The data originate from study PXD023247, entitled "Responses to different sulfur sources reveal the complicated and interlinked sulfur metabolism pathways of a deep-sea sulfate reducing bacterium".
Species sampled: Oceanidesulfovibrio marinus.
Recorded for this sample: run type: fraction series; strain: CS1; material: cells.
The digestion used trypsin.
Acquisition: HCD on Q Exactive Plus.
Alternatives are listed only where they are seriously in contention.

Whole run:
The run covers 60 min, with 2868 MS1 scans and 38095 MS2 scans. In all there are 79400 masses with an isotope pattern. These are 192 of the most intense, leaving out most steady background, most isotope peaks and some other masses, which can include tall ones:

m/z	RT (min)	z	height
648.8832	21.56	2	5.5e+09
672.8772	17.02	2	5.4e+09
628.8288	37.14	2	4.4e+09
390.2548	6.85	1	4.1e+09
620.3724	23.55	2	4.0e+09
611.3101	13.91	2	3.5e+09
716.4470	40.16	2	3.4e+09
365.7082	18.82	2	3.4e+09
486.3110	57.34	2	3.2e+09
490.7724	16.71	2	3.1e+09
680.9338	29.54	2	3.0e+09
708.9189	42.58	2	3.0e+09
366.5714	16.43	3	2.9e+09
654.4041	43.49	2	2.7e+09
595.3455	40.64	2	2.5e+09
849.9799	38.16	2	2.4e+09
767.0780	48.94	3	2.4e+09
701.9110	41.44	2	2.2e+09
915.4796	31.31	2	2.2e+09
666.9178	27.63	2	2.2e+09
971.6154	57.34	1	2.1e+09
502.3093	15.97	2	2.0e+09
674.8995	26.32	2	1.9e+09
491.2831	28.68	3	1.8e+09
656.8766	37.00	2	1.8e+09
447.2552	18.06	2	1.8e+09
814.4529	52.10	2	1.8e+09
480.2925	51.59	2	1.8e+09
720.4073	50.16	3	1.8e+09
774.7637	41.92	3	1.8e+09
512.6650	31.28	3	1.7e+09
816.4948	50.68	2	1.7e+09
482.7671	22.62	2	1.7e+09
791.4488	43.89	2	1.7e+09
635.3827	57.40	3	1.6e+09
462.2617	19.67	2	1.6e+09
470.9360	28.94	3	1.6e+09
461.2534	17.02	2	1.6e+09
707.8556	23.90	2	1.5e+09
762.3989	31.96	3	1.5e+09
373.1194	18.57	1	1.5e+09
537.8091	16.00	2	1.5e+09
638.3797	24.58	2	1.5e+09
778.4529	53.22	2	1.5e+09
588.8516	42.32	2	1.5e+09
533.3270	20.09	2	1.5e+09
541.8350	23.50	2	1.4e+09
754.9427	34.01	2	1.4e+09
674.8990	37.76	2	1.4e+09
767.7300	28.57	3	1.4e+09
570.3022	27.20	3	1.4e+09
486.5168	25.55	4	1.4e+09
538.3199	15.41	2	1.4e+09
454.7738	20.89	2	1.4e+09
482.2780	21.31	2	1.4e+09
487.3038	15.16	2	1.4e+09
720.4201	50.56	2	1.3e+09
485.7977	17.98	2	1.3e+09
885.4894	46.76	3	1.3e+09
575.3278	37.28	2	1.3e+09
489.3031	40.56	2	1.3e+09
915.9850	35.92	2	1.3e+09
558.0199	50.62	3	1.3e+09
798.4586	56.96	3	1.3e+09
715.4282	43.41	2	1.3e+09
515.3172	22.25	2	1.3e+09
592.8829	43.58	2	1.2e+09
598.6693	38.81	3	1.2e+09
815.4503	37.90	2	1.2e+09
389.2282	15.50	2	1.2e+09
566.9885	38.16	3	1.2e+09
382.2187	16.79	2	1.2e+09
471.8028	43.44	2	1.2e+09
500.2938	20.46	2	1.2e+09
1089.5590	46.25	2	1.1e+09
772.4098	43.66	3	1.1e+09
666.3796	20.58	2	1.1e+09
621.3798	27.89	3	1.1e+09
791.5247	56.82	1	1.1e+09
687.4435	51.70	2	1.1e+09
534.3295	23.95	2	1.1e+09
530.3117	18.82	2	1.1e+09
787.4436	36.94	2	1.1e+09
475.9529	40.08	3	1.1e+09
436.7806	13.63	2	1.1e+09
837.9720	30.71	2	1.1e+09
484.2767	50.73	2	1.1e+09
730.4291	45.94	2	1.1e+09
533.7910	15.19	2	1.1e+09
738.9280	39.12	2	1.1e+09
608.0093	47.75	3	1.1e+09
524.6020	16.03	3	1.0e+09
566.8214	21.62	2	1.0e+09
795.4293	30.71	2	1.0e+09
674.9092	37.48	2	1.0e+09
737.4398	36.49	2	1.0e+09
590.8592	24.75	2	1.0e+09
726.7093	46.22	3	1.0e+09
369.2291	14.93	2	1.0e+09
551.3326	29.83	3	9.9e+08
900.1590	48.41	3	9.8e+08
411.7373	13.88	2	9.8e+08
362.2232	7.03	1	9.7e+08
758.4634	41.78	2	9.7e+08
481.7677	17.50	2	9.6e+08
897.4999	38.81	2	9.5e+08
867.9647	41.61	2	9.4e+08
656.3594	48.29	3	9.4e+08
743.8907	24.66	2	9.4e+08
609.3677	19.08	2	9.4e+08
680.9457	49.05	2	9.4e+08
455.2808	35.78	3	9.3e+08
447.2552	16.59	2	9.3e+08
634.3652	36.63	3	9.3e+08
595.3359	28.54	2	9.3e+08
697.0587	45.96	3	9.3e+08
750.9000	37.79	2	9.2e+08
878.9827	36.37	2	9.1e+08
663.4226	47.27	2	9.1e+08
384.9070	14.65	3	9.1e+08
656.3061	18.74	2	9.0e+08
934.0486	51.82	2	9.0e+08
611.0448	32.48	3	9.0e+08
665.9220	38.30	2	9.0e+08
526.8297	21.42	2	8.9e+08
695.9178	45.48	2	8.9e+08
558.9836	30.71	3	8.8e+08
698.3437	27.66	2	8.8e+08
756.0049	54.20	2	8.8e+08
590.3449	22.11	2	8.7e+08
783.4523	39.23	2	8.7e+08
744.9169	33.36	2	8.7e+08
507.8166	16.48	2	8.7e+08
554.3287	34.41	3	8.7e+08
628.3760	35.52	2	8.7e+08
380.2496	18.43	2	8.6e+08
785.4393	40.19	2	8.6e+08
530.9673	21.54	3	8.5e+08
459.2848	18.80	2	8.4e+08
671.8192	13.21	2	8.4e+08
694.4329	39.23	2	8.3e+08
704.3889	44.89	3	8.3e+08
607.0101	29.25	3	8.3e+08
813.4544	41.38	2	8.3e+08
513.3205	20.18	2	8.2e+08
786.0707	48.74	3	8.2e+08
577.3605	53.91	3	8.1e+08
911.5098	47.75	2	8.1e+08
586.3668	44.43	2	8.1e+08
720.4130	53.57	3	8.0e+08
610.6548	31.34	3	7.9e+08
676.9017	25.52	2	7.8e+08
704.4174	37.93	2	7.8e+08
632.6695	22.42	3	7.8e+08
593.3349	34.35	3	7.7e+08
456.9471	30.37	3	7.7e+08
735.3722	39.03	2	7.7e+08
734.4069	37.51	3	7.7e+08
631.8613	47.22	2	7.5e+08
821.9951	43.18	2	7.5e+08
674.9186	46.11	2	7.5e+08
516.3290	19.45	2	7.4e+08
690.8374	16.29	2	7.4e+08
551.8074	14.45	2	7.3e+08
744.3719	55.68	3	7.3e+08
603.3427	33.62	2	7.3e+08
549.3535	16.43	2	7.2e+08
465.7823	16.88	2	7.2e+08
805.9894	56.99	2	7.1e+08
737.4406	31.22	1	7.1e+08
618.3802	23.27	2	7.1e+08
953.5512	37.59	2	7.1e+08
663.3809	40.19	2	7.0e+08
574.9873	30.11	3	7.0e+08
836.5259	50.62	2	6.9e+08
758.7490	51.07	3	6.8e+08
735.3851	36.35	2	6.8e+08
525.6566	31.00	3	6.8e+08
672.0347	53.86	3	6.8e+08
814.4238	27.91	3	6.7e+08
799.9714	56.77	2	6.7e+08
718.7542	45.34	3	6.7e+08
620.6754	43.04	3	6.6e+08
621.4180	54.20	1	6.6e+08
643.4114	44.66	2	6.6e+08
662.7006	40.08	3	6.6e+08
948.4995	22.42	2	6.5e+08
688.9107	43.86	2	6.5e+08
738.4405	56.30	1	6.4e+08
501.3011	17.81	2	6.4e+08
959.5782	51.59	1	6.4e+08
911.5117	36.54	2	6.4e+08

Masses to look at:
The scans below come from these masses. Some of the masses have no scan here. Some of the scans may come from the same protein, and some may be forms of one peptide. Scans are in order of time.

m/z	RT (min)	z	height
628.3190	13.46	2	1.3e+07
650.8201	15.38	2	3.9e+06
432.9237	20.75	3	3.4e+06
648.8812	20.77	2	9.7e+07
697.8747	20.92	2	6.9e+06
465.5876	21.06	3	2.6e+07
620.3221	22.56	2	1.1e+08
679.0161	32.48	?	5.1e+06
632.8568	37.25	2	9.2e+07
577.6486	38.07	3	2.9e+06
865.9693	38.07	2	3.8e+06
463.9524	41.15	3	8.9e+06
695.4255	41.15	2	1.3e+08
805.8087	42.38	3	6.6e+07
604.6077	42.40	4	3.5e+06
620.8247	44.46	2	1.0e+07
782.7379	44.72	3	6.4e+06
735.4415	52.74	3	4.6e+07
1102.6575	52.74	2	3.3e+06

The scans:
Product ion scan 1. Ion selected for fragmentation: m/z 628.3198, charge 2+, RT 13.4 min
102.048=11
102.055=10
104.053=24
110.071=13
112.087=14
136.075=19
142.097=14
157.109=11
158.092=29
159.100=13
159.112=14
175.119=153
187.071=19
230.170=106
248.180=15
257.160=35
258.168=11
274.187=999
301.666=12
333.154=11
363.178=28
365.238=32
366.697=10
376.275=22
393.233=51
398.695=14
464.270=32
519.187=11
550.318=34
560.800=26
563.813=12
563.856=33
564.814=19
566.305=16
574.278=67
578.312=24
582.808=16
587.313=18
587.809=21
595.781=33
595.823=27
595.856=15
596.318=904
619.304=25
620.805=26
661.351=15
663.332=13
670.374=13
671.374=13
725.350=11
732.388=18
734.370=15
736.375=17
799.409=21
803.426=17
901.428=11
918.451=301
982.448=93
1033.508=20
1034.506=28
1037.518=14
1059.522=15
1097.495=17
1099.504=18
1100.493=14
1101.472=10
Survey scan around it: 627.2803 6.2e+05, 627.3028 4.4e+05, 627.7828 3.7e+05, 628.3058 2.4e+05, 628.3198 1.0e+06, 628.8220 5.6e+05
Putative peptide: (tmt)-YANM(ox)AADVR [near certain, 99%]
Peak labels:
| m/z | ion |
|---|---|
| 104.053 | imm(M) |
| 112.087 | imm(R-NH3) |
| 136.075 | imm(Y) |
| 157.109 | y1-H2O |
| 158.092 | y1-NH3 |
| 175.119 | y1 |
| 187.071 | internal-AD |
| 230.170 | tag ion |
| 257.160 | y2-NH3 |
| 274.187 | y2 |
| 365.238 | a1 |
| 393.233 | b1 |
| 464.270 | b2 |
| 550.318 | a3 |
| 578.312 | b3 |
| 596.318 | prec-CH4SO^2 |
| 661.351 | b4-CH4SO |
| 725.350 | b4 |
| 732.388 | b5-CH4SO |
| 799.409 | y8-CH4SO |
| 803.426 | b6-CH4SO |
| 918.451 | b7-CH4SO |
| 982.448 | b7 |

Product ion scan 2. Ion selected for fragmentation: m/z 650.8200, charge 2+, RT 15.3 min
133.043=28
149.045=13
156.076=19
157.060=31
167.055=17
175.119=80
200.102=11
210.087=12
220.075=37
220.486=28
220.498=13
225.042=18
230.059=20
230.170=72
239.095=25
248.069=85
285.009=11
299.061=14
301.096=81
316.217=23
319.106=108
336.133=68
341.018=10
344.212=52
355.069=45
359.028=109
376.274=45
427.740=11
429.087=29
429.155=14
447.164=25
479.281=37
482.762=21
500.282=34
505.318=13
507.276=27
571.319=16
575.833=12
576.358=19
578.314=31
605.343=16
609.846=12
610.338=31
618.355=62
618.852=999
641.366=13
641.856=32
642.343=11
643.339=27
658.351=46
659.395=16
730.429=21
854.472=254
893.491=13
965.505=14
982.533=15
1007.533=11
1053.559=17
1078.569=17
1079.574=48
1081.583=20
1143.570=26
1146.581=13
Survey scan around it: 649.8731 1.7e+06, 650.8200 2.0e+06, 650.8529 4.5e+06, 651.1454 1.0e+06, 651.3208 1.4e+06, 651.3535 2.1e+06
Putative peptide: C(cam)SAQPVSAPLDR [near certain, 99%]
Peak labels:
| m/z | ion |
|---|---|
| 133.043 | a1 |
| 175.119 | y1 |
| 220.075 | a2 |
| 230.059 | b2-H2O |
| 248.069 | b2 |
| 301.096 | b3-H2O |
| 319.106 | b3 |
| 427.740 | y8^2 |
| 429.155 | b4-H2O |
| 447.164 | b4 |
| 482.762 | y9-H2O^2 |
| 500.282 | y4 |
| 571.319 | y5 |
| 658.351 | y6 |
| 854.472 | y8 |
| 965.505 | y9-NH3 |
| 982.533 | y9 |
| 1053.559 | y10 |

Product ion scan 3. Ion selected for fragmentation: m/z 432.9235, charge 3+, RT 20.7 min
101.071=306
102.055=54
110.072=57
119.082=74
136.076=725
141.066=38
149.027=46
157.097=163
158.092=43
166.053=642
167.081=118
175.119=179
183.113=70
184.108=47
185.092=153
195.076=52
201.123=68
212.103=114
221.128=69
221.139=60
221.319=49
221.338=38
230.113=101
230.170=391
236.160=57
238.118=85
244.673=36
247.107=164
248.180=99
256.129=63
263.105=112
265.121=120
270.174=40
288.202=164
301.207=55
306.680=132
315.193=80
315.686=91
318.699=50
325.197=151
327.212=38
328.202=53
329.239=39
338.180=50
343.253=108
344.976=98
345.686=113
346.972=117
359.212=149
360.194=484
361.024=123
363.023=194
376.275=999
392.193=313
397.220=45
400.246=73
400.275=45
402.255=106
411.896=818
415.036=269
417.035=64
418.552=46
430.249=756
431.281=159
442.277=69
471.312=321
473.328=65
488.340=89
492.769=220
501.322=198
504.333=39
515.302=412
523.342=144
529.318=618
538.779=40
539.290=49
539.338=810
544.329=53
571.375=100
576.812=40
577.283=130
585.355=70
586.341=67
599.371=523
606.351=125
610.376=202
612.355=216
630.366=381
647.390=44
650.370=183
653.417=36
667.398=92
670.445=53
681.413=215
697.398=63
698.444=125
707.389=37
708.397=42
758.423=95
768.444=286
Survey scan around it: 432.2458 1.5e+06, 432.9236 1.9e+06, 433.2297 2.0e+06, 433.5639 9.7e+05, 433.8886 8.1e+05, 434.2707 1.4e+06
Putative peptide: (tmt)-EAVTQYK(tmt) [near certain, 99%]
Peak labels:
| m/z | ion |
|---|---|
| 101.071 | imm(Q) |
| 102.055 | imm(E) |
| 136.076 | imm(Y) |
| 230.170 | tag ion |
| 270.174 | y2^2 |
| 359.212 | b1 |
| 376.275 | y1 |
| 402.255 | a2 |
| 430.249 | b2 |
| 501.322 | a3 |
| 529.318 | b3 |
| 539.338 | y2 |
| 612.355 | b4-H2O |
| 630.366 | b4 |
| 650.370 | y3-NH3 |
| 667.398 | y3 |
| 758.423 | b5 |
| 768.444 | y4 |

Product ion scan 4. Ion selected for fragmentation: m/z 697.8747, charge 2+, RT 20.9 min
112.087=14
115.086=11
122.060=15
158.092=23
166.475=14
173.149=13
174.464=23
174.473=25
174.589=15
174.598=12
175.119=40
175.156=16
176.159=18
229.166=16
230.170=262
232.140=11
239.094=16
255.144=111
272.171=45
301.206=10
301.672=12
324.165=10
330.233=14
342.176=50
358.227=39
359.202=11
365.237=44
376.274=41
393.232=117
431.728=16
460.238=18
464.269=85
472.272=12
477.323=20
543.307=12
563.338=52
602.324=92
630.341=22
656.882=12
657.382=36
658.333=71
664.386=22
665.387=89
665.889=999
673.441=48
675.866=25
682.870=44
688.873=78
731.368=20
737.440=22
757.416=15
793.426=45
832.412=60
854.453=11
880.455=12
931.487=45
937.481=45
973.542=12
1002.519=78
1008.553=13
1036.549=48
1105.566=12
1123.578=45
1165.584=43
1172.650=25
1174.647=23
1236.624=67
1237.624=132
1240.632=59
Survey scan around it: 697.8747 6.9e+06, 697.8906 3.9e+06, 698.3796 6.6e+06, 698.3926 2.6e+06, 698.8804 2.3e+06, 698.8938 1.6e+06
Putative peptide: (tmt)-YAVTESGVSPR [very likely, 90%]
Peak labels:
| m/z | ion |
|---|---|
| 112.087 | imm(R-NH3) |
| 158.092 | y1-NH3 |
| 175.119 | y1 |
| 230.170 | tag ion |
| 255.144 | y2-NH3 |
| 272.171 | y2 |
| 342.176 | y3-NH3 |
| 359.202 | y3 |
| 365.237 | a1 |
| 393.232 | b1 |
| 464.269 | b2 |
| 563.338 | b3 |
| 602.324 | y6 |
| 664.386 | b4 |
| 688.873 | prec-H2O^2 |
| 731.368 | y7 |
| 793.426 | b5 |
| 832.412 | y8 |
| 880.455 | b6 |
| 931.487 | y9 |
| 937.481 | b7 |
| 1002.519 | y10 |
| 1008.553 | a8 |
| 1036.549 | b8 |
| 1105.566 | b9-H2O |
| 1123.578 | b9 |

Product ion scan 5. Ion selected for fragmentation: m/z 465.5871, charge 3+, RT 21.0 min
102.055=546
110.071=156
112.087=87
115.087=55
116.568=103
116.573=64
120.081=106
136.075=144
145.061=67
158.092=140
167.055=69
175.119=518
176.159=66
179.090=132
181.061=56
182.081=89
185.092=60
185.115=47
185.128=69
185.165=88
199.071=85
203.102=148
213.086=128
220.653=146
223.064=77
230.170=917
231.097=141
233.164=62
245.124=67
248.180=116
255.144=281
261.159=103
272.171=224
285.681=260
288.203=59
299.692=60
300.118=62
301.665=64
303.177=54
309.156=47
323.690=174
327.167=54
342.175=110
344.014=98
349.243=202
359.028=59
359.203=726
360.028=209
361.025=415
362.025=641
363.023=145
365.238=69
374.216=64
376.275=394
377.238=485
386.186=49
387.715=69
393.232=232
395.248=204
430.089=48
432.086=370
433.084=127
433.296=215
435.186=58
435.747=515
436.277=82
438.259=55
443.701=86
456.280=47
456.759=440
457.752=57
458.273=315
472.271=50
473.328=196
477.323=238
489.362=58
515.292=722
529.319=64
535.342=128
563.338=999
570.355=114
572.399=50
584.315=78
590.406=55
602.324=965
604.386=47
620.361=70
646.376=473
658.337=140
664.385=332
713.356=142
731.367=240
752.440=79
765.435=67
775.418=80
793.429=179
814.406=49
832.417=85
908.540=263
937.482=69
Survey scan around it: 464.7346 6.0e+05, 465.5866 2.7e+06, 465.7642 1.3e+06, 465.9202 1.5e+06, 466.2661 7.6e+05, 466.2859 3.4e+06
The same neutral mass as scan 4, in a different charge state and at about the same time. Shared peaks include scan 4's b5, b7, y1, y2, y3, y6, y7 and y8.
Putative peptide: (tmt)-YAVTESGVSPR [near certain, 99%]
Peak labels:
| m/z | ion |
|---|---|
| 102.055 | imm(E) |
| 112.087 | imm(R-NH3) |
| 136.075 | imm(Y) |
| 145.061 | internal-SG |
| 158.092 | y1-NH3 |
| 175.119 | y1 |
| 185.092 | internal-SP |
| 203.102 | internal-TE-CO |
| 213.086 | internal-TE-H2O |
| 230.170 | tag ion |
| 231.097 | internal-TE |
| 255.144 | y2-NH3 |
| 272.171 | y2 |
| 301.665 | y6^2 |
| 342.175 | y3-NH3 |
| 359.203 | y3 |
| 365.238 | a1 |
| 393.232 | b1 |
| 436.277 | a2 |
| 458.273 | y4 |
| 515.292 | y5 |
| 535.342 | a3 |
| 563.338 | b3 |
| 584.315 | y6-H2O |
| 602.324 | y6 |
| 646.376 | b4-H2O |
| 664.385 | b4 |
| 713.356 | y7-H2O |
| 731.367 | y7 |
| 765.435 | a5 |
| 775.418 | b5-H2O |
| 793.429 | b5 |
| 814.406 | y8-H2O |
| 832.417 | y8 |
| 937.482 | b7 |

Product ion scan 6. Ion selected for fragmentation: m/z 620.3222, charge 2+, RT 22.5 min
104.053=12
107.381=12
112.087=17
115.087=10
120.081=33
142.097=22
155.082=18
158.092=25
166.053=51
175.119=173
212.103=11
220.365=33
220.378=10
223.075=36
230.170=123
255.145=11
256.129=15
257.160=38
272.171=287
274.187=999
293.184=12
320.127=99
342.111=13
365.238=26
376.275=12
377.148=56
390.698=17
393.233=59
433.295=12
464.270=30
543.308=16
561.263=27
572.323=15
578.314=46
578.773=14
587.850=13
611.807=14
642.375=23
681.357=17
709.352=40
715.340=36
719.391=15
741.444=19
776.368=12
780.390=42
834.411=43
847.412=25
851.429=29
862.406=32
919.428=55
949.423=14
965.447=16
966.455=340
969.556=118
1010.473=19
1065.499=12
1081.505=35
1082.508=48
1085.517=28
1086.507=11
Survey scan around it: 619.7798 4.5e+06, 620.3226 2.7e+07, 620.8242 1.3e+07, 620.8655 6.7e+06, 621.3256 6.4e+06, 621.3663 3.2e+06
Against scan 1, this peptide measures about 16.00 Da lighter. Shared peaks include scan 1's b1, b2, b3, y1 and y2. Shifted by that mass: scan 1's b4 to 709.352, b7 to 966.455.
Putative peptide: (tmt)-YANMAADVR [near certain, 99%]
Peak labels:
| m/z | ion |
|---|---|
| 104.053 | imm(M) |
| 112.087 | imm(R-NH3) |
| 158.092 | y1-NH3 |
| 175.119 | y1 |
| 230.170 | tag ion |
| 257.160 | y2-NH3 |
| 274.187 | y2 |
| 365.238 | a1 |
| 393.233 | b1 |
| 464.270 | b2 |
| 578.314 | b3 |
| 611.807 | prec-NH3^2 |
| 681.357 | a4 |
| 709.352 | b4 |
| 776.368 | y7 |
| 780.390 | b5 |
| 847.412 | y8 |
| 851.429 | b6 |
| 949.423 | b7-NH3 |
| 966.455 | b7 |

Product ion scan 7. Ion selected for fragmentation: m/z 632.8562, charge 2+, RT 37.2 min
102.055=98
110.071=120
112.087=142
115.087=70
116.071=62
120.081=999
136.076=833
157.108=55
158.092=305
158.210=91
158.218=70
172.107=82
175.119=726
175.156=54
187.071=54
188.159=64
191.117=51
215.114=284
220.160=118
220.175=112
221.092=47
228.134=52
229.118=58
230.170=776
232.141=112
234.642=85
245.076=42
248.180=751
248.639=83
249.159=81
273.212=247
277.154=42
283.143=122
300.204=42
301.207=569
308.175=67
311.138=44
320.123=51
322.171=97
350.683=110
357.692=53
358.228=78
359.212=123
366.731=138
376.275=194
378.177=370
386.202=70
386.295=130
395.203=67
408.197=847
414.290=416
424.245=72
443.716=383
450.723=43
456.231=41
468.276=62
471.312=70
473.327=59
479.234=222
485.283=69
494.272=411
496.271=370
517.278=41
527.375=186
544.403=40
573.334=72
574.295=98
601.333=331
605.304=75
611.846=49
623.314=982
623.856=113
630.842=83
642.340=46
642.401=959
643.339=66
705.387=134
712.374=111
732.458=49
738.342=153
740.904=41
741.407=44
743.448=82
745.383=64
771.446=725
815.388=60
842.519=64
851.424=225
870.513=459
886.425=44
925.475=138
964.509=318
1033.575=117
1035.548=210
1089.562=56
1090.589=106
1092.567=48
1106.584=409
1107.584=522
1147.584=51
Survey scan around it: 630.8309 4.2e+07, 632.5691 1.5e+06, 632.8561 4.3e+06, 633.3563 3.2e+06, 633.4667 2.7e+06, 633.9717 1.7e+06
Putative peptide: (tmt)-AILDEVYGR [very likely, 90%]
Peak labels:
| m/z | ion |
|---|---|
| 102.055 | imm(E) |
| 112.087 | imm(R-NH3) |
| 136.076 | imm(Y) |
| 157.108 | y1-H2O |
| 158.092 | y1-NH3 |
| 175.119 | y1 |
| 215.114 | y2-NH3 |
| 221.092 | internal-YG |
| 229.118 | internal-LD |
| 230.170 | tag ion |
| 232.141 | y2 |
| 245.076 | internal-DE |
| 273.212 | a1 |
| 301.207 | b1 |
| 378.177 | y3-NH3 |
| 386.295 | a2 |
| 395.203 | y3 |
| 414.290 | b2 |
| 494.272 | y4 |
| 527.375 | b3 |
| 605.304 | y5-H2O |
| 623.314 | y5 |
| 623.856 | prec-H2O^2 |
| 642.401 | b4 |
| 738.342 | y6 |
| 743.448 | a5 |
| 771.446 | b5 |
| 842.519 | a6 |
| 851.424 | y7 |
| 870.513 | b6 |
| 964.509 | y8 |
| 1033.575 | b7 |
| 1090.589 | b8 |

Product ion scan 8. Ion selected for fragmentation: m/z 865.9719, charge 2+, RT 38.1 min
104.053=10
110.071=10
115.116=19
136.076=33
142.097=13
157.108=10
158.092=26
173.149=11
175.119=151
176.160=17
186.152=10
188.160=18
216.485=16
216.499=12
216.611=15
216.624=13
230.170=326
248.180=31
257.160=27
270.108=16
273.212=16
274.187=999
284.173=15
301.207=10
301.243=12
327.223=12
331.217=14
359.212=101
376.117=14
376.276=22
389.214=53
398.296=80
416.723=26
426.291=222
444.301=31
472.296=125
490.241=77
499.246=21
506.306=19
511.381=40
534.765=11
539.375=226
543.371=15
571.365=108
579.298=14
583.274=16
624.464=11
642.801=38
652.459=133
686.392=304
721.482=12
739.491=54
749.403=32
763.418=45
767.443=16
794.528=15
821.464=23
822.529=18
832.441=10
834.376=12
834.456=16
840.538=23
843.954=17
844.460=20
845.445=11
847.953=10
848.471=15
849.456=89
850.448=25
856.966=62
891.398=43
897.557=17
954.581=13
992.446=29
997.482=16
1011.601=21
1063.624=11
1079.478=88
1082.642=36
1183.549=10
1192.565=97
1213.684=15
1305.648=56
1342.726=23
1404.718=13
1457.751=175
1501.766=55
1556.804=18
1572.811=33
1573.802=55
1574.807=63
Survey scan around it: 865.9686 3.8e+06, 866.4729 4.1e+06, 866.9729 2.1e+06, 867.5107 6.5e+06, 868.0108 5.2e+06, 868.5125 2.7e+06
Putative peptide: (tmt)-PVILSTGGGAMEDVR [near certain, 99%]
Peak labels:
| m/z | ion |
|---|---|
| 104.053 | imm(M) |
| 157.108 | y1-H2O |
| 158.092 | y1-NH3 |
| 175.119 | y1 |
| 230.170 | tag ion |
| 257.160 | y2-NH3 |
| 274.187 | y2 |
| 327.223 | b1 |
| 376.117 | internal-MED |
| 389.214 | y3 |
| 398.296 | a2 |
| 426.291 | b2 |
| 511.381 | a3 |
| 539.375 | b3 |
| 624.464 | a4 |
| 652.459 | b4 |
| 721.482 | b5-H2O |
| 739.491 | b5 |
| 822.529 | b6-H2O |
| 834.376 | y8 |
| 840.538 | b6 |
| 856.966 | prec-H2O^2 |
| 891.398 | y9 |
| 897.557 | b7 |
| 954.581 | b8 |
| 992.446 | y10 |
| 1011.601 | b9 |
| 1079.478 | y11 |
| 1082.642 | b10 |
| 1192.565 | y12 |
| 1213.684 | b11 |
| 1305.648 | y13 |
| 1342.726 | b12 |
| 1404.718 | y14 |
| 1457.751 | b13 |
| 1556.804 | b14 |

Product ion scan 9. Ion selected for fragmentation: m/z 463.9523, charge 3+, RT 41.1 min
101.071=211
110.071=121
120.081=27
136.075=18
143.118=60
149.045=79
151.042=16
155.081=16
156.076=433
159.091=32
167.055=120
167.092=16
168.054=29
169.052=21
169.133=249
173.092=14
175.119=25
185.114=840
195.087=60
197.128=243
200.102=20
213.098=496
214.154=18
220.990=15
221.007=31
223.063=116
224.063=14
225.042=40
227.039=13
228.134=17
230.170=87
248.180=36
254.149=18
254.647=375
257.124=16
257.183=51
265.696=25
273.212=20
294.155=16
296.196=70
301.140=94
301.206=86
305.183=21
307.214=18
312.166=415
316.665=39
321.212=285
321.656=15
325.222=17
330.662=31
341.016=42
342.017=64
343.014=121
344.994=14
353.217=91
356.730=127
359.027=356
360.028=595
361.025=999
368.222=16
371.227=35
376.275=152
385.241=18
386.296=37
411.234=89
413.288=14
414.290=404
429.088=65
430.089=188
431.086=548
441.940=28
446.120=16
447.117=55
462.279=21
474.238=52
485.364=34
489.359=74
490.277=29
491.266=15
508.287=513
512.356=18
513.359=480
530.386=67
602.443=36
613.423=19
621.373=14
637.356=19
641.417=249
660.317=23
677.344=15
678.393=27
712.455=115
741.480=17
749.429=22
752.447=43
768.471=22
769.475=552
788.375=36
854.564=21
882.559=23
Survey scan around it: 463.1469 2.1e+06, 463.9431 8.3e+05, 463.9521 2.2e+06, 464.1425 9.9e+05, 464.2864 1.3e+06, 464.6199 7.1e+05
Putative peptide: (tmt)-ALVQAGIPVVGH [near certain, 99%]
Peak labels:
| m/z | ion |
|---|---|
| 101.071 | imm(Q) |
| 110.071 | imm(H) |
| 156.076 | y1 |
| 195.087 | y2-H2O |
| 213.098 | y2 |
| 230.170 | tag ion |
| 254.647 | y5^2 |
| 257.124 | internal-QAG |
| 273.212 | a1 |
| 294.155 | y3-H2O |
| 296.196 | internal-PVV |
| 301.206 | b1 |
| 312.166 | y3 |
| 353.217 | internal-PVVG |
| 386.296 | a2 |
| 411.234 | y4 |
| 414.290 | b2 |
| 485.364 | a3 |
| 508.287 | y5 |
| 513.359 | b3 |
| 613.423 | a4 |
| 621.373 | y6 |
| 641.417 | b4 |
| 678.393 | y7 |
| 712.455 | b5 |
| 741.480 | a6 |
| 749.429 | y8 |
| 752.447 | b6-NH3 |
| 769.475 | b6 |
| 854.564 | a7 |
| 882.559 | b7 |

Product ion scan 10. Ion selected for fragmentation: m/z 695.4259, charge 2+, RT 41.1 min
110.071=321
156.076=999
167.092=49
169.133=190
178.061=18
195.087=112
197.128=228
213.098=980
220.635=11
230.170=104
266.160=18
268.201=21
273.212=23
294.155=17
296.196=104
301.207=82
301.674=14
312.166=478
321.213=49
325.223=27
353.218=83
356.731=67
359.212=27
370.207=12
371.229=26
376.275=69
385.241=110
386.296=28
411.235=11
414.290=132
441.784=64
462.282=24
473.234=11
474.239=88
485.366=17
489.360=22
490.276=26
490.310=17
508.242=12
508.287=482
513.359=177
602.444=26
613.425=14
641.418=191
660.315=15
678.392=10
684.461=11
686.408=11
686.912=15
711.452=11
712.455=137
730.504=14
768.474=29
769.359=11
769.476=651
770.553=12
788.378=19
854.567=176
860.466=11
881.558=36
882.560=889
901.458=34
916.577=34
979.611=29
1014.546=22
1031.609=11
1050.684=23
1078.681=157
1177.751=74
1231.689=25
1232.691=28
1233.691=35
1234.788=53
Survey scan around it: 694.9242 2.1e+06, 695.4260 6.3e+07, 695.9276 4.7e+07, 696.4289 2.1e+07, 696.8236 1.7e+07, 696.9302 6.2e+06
Same neutral mass as scan 9, in a different charge state and at about the same time. Recurring here: scan 9's b6, b7, y1, y2, y3, y4, y5 and y7.
Putative peptide: (tmt)-ALVQAGIPVVGH [near certain, 99%]
Peak labels:
| m/z | ion |
|---|---|
| 110.071 | imm(H) |
| 156.076 | y1 |
| 169.133 | internal-PV-CO |
| 195.087 | y2-H2O |
| 197.128 | internal-PV |
| 213.098 | y2 |
| 230.170 | tag ion |
| 273.212 | a1 |
| 294.155 | y3-H2O |
| 296.196 | internal-PVV |
| 301.207 | b1 |
| 312.166 | y3 |
| 353.218 | internal-PVVG |
| 370.207 | internal-QAGI |
| 386.296 | a2 |
| 411.235 | y4 |
| 414.290 | b2 |
| 485.366 | a3 |
| 508.287 | y5 |
| 513.359 | b3 |
| 613.425 | a4 |
| 641.418 | b4 |
| 678.392 | y7 |
| 684.461 | a5 |
| 686.912 | prec-NH3^2 |
| 712.455 | b5 |
| 769.476 | b6 |
| 854.567 | a7 |
| 860.466 | y9-NH3 |
| 882.560 | b7 |
| 979.611 | b8 |
| 1050.684 | a9 |
| 1078.681 | b9 |
| 1177.751 | b10 |

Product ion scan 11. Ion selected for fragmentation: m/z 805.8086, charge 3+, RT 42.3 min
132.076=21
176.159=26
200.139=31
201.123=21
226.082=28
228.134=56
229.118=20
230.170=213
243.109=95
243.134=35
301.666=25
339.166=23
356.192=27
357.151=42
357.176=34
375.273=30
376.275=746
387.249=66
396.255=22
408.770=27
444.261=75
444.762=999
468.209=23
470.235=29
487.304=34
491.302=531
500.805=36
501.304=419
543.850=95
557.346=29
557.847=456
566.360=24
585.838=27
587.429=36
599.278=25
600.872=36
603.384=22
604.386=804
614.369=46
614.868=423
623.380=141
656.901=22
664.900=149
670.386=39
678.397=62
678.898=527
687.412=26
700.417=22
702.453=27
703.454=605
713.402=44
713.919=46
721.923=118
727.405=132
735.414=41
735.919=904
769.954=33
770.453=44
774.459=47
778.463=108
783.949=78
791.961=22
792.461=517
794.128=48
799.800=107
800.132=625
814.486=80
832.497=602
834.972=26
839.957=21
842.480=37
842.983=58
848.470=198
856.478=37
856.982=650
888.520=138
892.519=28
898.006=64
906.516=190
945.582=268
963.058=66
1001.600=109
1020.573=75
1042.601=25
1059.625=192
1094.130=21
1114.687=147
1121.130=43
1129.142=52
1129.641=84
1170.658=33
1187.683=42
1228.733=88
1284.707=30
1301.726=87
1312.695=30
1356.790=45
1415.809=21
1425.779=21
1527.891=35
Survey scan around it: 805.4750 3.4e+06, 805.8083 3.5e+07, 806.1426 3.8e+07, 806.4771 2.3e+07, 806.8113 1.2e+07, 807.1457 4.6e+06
Putative peptide: (tmt)-K(tmt)GEDIINQNLEVLDK(tmt) [near certain, 99%]
Peak labels:
| m/z | ion |
|---|---|
| 200.139 | internal-IN-CO |
| 201.123 | internal-DI-CO |
| 228.134 | internal-IN |
| 229.118 | internal-DI |
| 230.170 | tag ion |
| 243.109 | internal-NQ |
| 243.134 | internal-LE |
| 339.166 | internal-NLE-H2O |
| 356.192 | internal-INQ |
| 357.151 | internal-NQN |
| 357.176 | internal-NLE |
| 376.275 | y1 |
| 387.249 | b3^2 |
| 444.762 | b4^2 |
| 470.235 | internal-INQN |
| 491.302 | y2 |
| 501.304 | b5^2 |
| 557.847 | b6^2 |
| 587.429 | b1 |
| 604.386 | y3 |
| 614.868 | b7^2 |
| 670.386 | b8-NH3^2 |
| 678.898 | b8^2 |
| 703.454 | y4 |
| 727.405 | b9-NH3^2 |
| 735.919 | b9^2 |
| 783.949 | b10-NH3^2 |
| 792.461 | b10^2 |
| 799.800 | prec-H2O^3 |
| 800.132 | prec-NH3^3 |
| 814.486 | y5-H2O |
| 832.497 | y5 |
| 848.470 | b11-NH3^2 |
| 856.982 | b11^2 |
| 888.520 | b4 |
| 898.006 | b12-NH3^2 |
| 906.516 | b12^2 |
| 945.582 | y6 |
| 963.058 | b13^2 |
| 1001.600 | b5 |
| 1020.573 | b14^2 |
| 1042.601 | y7-NH3 |
| 1059.625 | y7 |
| 1114.687 | b6 |
| 1170.658 | y8-NH3 |
| 1187.683 | y8 |
| 1228.733 | b7 |
| 1284.707 | y9-NH3 |
| 1301.726 | y9 |
| 1356.790 | b8 |
| 1527.891 | y11 |

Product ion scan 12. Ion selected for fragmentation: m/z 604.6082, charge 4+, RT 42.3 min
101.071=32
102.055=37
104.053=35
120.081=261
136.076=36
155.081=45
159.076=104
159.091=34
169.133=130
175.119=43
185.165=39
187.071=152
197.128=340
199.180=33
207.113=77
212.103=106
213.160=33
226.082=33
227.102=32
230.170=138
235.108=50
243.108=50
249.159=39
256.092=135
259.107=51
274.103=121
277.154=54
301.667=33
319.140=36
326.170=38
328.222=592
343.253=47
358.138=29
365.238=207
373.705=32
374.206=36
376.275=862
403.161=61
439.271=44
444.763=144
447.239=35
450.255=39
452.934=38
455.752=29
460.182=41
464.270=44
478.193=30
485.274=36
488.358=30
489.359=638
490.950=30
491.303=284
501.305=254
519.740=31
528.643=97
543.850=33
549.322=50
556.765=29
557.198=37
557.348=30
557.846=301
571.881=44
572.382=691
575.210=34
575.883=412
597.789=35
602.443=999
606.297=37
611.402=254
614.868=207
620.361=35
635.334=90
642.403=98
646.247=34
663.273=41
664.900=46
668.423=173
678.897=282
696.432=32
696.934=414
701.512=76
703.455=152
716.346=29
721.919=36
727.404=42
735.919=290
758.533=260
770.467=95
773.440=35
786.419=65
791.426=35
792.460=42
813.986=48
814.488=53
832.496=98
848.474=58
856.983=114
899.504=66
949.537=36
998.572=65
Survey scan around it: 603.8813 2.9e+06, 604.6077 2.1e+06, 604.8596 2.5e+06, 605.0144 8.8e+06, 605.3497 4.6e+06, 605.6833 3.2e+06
The same neutral mass as scan 11, at another charge and at about the same time. Recurring here: scan 11's b8^2, b9^2, b10^2, b11^2, y1, y2, y4 and y5.
Putative peptide: (tmt)-K(tmt)GEDIINQNLEVLDK(tmt) [near certain, 99%]
Peak labels:
| m/z | ion |
|---|---|
| 101.071 | imm(Q) |
| 102.055 | imm(E) |
| 230.170 | tag ion |
| 376.275 | y1 |
| 444.763 | b4^2 |
| 491.303 | y2 |
| 501.305 | b5^2 |
| 557.846 | b6^2 |
| 614.868 | b7^2 |
| 678.897 | b8^2 |
| 703.455 | y4 |
| 727.404 | b9-NH3^2 |
| 735.919 | b9^2 |
| 792.460 | b10^2 |
| 814.488 | y5-H2O |
| 832.496 | y5 |
| 848.474 | b11-NH3^2 |
| 856.983 | b11^2 |

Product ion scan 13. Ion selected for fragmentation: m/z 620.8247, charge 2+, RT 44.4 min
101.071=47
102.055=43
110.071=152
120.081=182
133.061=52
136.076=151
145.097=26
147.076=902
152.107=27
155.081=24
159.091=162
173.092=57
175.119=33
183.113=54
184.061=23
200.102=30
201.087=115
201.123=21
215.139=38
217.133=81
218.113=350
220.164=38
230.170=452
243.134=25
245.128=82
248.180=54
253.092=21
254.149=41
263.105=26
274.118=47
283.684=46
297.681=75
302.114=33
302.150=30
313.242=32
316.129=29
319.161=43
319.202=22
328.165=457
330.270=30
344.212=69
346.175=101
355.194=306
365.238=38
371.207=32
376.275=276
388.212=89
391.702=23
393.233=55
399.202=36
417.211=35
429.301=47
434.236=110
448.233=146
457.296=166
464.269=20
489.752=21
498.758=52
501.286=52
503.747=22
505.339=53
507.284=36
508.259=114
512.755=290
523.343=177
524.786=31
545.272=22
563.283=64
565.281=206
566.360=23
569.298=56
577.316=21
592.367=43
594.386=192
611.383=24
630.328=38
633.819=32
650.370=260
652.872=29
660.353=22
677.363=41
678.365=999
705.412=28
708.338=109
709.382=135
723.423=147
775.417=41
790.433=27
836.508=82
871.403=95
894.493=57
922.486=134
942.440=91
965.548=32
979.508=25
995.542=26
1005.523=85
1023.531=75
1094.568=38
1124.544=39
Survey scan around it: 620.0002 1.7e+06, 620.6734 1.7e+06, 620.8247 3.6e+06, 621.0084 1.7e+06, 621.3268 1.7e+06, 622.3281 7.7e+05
Putative peptide: (tmt)-YDGLPFTAQ [near certain, 99%]
Peak labels:
| m/z | ion |
|---|---|
| 101.071 | imm(Q) |
| 120.081 | imm(F) |
| 136.076 | imm(Y) |
| 147.076 | y1 |
| 200.102 | y2-H2O |
| 201.087 | y2-NH3 |
| 218.113 | y2 |
| 230.170 | tag ion |
| 319.161 | y3 |
| 328.165 | internal-PFT-H2O |
| 346.175 | internal-PFT |
| 365.238 | a1 |
| 393.233 | b1 |
| 417.211 | internal-PFTA |
| 508.259 | b2 |
| 545.272 | y5-H2O |
| 563.283 | y5 |
| 565.281 | b3 |
| 650.370 | a4 |
| 660.353 | b4-H2O |
| 678.365 | b4 |
| 775.417 | b5 |
| 894.493 | a6 |
| 922.486 | b6 |
| 995.542 | a7 |
| 1005.523 | b7-H2O |
| 1023.531 | b7 |
| 1094.568 | b8 |

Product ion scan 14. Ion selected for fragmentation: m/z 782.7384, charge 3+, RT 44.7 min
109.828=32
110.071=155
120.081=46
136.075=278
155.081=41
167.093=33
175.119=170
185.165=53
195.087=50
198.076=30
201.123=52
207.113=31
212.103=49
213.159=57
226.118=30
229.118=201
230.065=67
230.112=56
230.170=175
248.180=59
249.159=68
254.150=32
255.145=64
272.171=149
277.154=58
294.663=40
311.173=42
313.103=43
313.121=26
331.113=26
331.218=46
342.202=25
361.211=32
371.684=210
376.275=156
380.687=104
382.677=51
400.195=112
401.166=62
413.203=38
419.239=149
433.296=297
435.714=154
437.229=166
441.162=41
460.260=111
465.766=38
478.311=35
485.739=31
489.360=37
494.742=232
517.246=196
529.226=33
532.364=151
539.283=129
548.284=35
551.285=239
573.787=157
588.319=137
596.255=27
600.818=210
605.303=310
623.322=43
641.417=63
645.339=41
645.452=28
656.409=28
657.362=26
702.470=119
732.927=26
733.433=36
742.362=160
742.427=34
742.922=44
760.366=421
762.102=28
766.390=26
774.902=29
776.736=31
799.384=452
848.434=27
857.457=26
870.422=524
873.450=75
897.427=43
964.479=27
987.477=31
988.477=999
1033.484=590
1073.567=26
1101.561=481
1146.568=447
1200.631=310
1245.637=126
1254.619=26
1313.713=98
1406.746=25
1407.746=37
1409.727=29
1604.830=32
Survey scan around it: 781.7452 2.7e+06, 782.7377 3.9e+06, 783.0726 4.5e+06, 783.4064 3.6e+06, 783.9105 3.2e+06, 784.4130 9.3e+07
Putative peptide: (tmt)-TEQGDLDLVLYAGHGEFPR [near certain, 99%]
Peak labels:
| m/z | ion |
|---|---|
| 110.071 | imm(H) |
| 120.081 | imm(F) |
| 136.075 | imm(Y) |
| 167.093 | internal-GH-CO |
| 175.119 | y1 |
| 185.165 | internal-LV-CO |
| 195.087 | internal-GH |
| 201.123 | internal-DL-CO |
| 213.159 | internal-LV |
| 229.118 | internal-DL |
| 230.170 | tag ion |
| 249.159 | internal-LY-CO |
| 255.145 | y2-NH3 |
| 272.171 | y2 |
| 277.154 | internal-LY |
| 331.218 | b1 |
| 342.202 | internal-LDL |
| 371.684 | y6^2 |
| 400.195 | y7^2 |
| 401.166 | internal-GDLD |
| 419.239 | y3 |
| 435.714 | y8^2 |
| 460.260 | b2 |
| 517.246 | y9^2 |
| 548.284 | y4 |
| 573.787 | y10^2 |
| 588.319 | b3 |
| 605.303 | y5 |
| 623.322 | y11^2 |
| 645.339 | b4 |
| 742.362 | y6 |
| 760.366 | b5 |
| 776.736 | prec-H2O^3 |
| 799.384 | y7 |
| 870.422 | y8 |
| 873.450 | b6 |
| 964.479 | b16^2 |
| 988.477 | b7 |
| 1033.484 | y9 |
| 1073.567 | a8 |
| 1101.561 | b8 |
| 1146.568 | y10 |
| 1200.631 | b9 |
| 1245.637 | y11 |
| 1313.713 | b10 |
| 1604.830 | b13 |

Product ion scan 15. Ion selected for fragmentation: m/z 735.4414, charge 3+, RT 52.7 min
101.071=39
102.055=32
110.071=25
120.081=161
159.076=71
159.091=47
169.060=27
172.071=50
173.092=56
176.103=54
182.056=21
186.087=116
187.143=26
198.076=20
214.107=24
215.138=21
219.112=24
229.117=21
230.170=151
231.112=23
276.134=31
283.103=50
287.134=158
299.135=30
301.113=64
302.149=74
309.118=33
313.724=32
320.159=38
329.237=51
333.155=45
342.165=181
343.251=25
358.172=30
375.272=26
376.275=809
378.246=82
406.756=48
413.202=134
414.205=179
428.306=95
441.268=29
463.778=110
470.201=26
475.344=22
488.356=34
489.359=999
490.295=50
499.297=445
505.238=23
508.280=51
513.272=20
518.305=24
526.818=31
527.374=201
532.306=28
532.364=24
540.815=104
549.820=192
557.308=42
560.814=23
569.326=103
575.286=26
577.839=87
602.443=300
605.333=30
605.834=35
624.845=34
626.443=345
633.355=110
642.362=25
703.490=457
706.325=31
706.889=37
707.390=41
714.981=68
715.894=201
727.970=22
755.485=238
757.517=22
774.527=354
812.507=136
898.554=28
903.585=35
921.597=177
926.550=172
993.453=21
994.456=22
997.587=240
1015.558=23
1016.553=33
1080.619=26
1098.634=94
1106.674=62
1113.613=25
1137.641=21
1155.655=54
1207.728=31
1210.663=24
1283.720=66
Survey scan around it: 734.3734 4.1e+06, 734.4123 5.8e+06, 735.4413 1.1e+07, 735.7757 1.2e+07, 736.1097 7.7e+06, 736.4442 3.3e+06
Putative peptide: (tmt)-VVVVEGNATGQFATLLK(tmt) [near certain, 99%]
Peak labels:
| m/z | ion |
|---|---|
| 101.071 | imm(Q) |
| 102.055 | imm(E) |
| 120.081 | imm(F) |
| 159.076 | internal-TG |
| 172.071 | internal-GN |
| 173.092 | internal-AT |
| 186.087 | internal-NA |
| 187.143 | internal-TL-CO |
| 215.138 | internal-TL |
| 219.112 | internal-FA |
| 229.117 | internal-VE |
| 230.170 | tag ion |
| 276.134 | internal-QF |
| 283.103 | internal-EGN-H2O |
| 287.134 | internal-NAT |
| 301.113 | internal-EGN |
| 302.149 | internal-FAT-H2O |
| 320.159 | internal-FAT |
| 329.237 | b1 |
| 333.155 | internal-GQF |
| 358.172 | internal-ATGQ |
| 376.275 | y1 |
| 428.306 | b2 |
| 489.359 | y2 |
| 527.374 | b3 |
| 602.443 | y3 |
| 626.443 | b4 |
| 703.490 | y4 |
| 755.485 | b5 |
| 774.527 | y5 |
| 812.507 | b6 |
| 898.554 | a7 |
| 903.585 | y6-H2O |
| 921.597 | y6 |
| 926.550 | b7 |
| 997.587 | b8 |
| 1080.619 | b9-H2O |
| 1098.634 | b9 |
| 1106.674 | y8 |
| 1137.641 | b10-H2O |
| 1155.655 | b10 |
| 1207.728 | y9 |
| 1283.720 | b11 |
Probably mixed in: (tmt)-SEEMWTPPPPVLEFSAR/3 at m/z 734.71, with b3 575.286, b4 706.325, b6 993.453, y9 1015.558

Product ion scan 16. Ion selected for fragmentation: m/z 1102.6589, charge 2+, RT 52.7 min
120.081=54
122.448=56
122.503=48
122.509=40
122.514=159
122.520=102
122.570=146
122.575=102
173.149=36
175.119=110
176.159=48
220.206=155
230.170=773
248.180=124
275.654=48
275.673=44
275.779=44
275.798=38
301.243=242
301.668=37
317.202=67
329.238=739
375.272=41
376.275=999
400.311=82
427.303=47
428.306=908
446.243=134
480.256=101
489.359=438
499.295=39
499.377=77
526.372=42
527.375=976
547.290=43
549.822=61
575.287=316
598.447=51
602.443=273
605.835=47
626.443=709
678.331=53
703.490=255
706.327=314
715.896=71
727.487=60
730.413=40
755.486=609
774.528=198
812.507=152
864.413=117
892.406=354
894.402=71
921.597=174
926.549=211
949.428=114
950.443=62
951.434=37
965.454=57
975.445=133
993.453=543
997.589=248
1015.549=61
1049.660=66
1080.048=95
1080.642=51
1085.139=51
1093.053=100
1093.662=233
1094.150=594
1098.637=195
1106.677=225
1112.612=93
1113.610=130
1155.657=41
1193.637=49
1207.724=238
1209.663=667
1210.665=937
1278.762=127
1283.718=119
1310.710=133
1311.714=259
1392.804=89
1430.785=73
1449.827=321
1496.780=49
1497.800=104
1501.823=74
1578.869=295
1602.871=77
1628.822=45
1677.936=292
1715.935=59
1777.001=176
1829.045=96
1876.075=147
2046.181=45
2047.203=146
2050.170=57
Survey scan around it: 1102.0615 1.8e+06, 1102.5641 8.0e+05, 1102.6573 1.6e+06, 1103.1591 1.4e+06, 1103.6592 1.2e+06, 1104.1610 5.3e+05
Same neutral mass as scan 15, in a different charge state and at about the same time. The peaks in common include that scan's y1, y2, y3, y4, y5, y6, y8 and y9.
Putative peptide: (tmt)-VVVVEGNATGQFATLLK(tmt) [near certain, 99%]
Peak labels:
| m/z | ion |
|---|---|
| 120.081 | imm(F) |
| 230.170 | tag ion |
| 301.243 | a1 |
| 329.238 | b1 |
| 376.275 | y1 |
| 400.311 | a2 |
| 428.306 | b2 |
| 489.359 | y2 |
| 499.377 | a3 |
| 527.375 | b3 |
| 598.447 | a4 |
| 602.443 | y3 |
| 626.443 | b4 |
| 703.490 | y4 |
| 727.487 | a5 |
| 755.486 | b5 |
| 774.528 | y5 |
| 812.507 | b6 |
| 921.597 | y6 |
| 926.549 | b7 |
| 997.589 | b8 |
| 1049.660 | y7 |
| 1094.150 | prec-NH3^2 |
| 1098.637 | b9 |
| 1106.677 | y8 |
| 1155.657 | b10 |
| 1207.724 | y9 |
| 1278.762 | y10 |
| 1283.718 | b11 |
| 1392.804 | y11 |
| 1430.785 | b12 |
| 1449.827 | y12 |
| 1501.823 | b13 |
| 1578.869 | y13 |
| 1602.871 | b14 |
| 1677.936 | y14 |
| 1777.001 | y15 |
| 1829.045 | b16 |
| 1876.075 | y16 |
Probably mixed in: (tmt)-SEEMWTPPPPVLEFSAR/2 at m/z 1101.56, with y1 175.119, b2 446.243, y4 480.256, b3 575.287, b4 706.327, b5 892.406, b6 993.453, y10 1112.612, y11 1209.663, y12 1310.710, y13 1496.780

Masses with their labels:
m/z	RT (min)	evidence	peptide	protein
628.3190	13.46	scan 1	(tmt)-YANM(ox)AADVR	panB
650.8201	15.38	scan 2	C(cam)SAQPVSAPLDR	2-oxoacid:acceptor oxidoreductase subunit alpha (A0ABX6NB06)
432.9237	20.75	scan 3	(tmt)-EAVTQYK(tmt)	panB
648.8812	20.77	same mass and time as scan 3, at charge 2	(tmt)-EAVTQYK(tmt)	panB
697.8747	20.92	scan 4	(tmt)-YAVTESGVSPR	2-oxoacid:acceptor oxidoreductase subunit alpha (A0ABX6NB06)
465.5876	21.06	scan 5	(tmt)-YAVTESGVSPR	2-oxoacid:acceptor oxidoreductase subunit alpha (A0ABX6NB06)
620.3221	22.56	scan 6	(tmt)-YANMAADVR	panB
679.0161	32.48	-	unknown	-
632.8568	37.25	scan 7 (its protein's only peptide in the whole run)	(tmt)-AILDEVYGR	hemC (rests on one peptide)
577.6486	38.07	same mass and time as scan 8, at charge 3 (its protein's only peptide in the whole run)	(tmt)-PVILSTGGGAMEDVR	N-acetylneuraminate synthase (A0A6P1ZDG4) (rests on one peptide)
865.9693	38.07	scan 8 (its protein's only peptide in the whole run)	(tmt)-PVILSTGGGAMEDVR	N-acetylneuraminate synthase (A0A6P1ZDG4) (rests on one peptide)
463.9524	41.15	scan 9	(tmt)-ALVQAGIPVVGH	panB
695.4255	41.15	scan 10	(tmt)-ALVQAGIPVVGH	panB
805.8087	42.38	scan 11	(tmt)-K(tmt)GEDIINQNLEVLDK(tmt)	2-oxoacid:acceptor oxidoreductase subunit alpha (A0ABX6NB06)
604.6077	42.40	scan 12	(tmt)-K(tmt)GEDIINQNLEVLDK(tmt)	2-oxoacid:acceptor oxidoreductase subunit alpha (A0ABX6NB06)
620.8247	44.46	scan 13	(tmt)-YDGLPFTAQ	2-oxoacid:acceptor oxidoreductase subunit alpha (A0ABX6NB06)
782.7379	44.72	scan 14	(tmt)-TEQGDLDLVLYAGHGEFPR	2-oxoacid:acceptor oxidoreductase subunit alpha (A0ABX6NB06)
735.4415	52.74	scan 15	(tmt)-VVVVEGNATGQFATLLK(tmt)	2-oxoacid:acceptor oxidoreductase subunit alpha (A0ABX6NB06)
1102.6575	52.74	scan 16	(tmt)-VVVVEGNATGQFATLLK(tmt)	2-oxoacid:acceptor oxidoreductase subunit alpha (A0ABX6NB06)

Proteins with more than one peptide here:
- Scans 1, 3, 6, 9 and 10: 3 peptides of 3-methyl-2-oxobutanoate hydroxymethyltransferase (panB, A0A6P1Z9Z6). These scans cover residues 127-138 and 235-250 of its 276 residues.
- Scans 2, 4, 5, 11, 12, 13, 14, 15 and 16: 6 peptides of 2-oxoacid:acceptor oxidoreductase subunit alpha (E8L03_01995, A0ABX6NB06). These scans cover residues 57-68, 151-165, 304-322, 393-403, 516-532 and 546-554 of its 561 residues.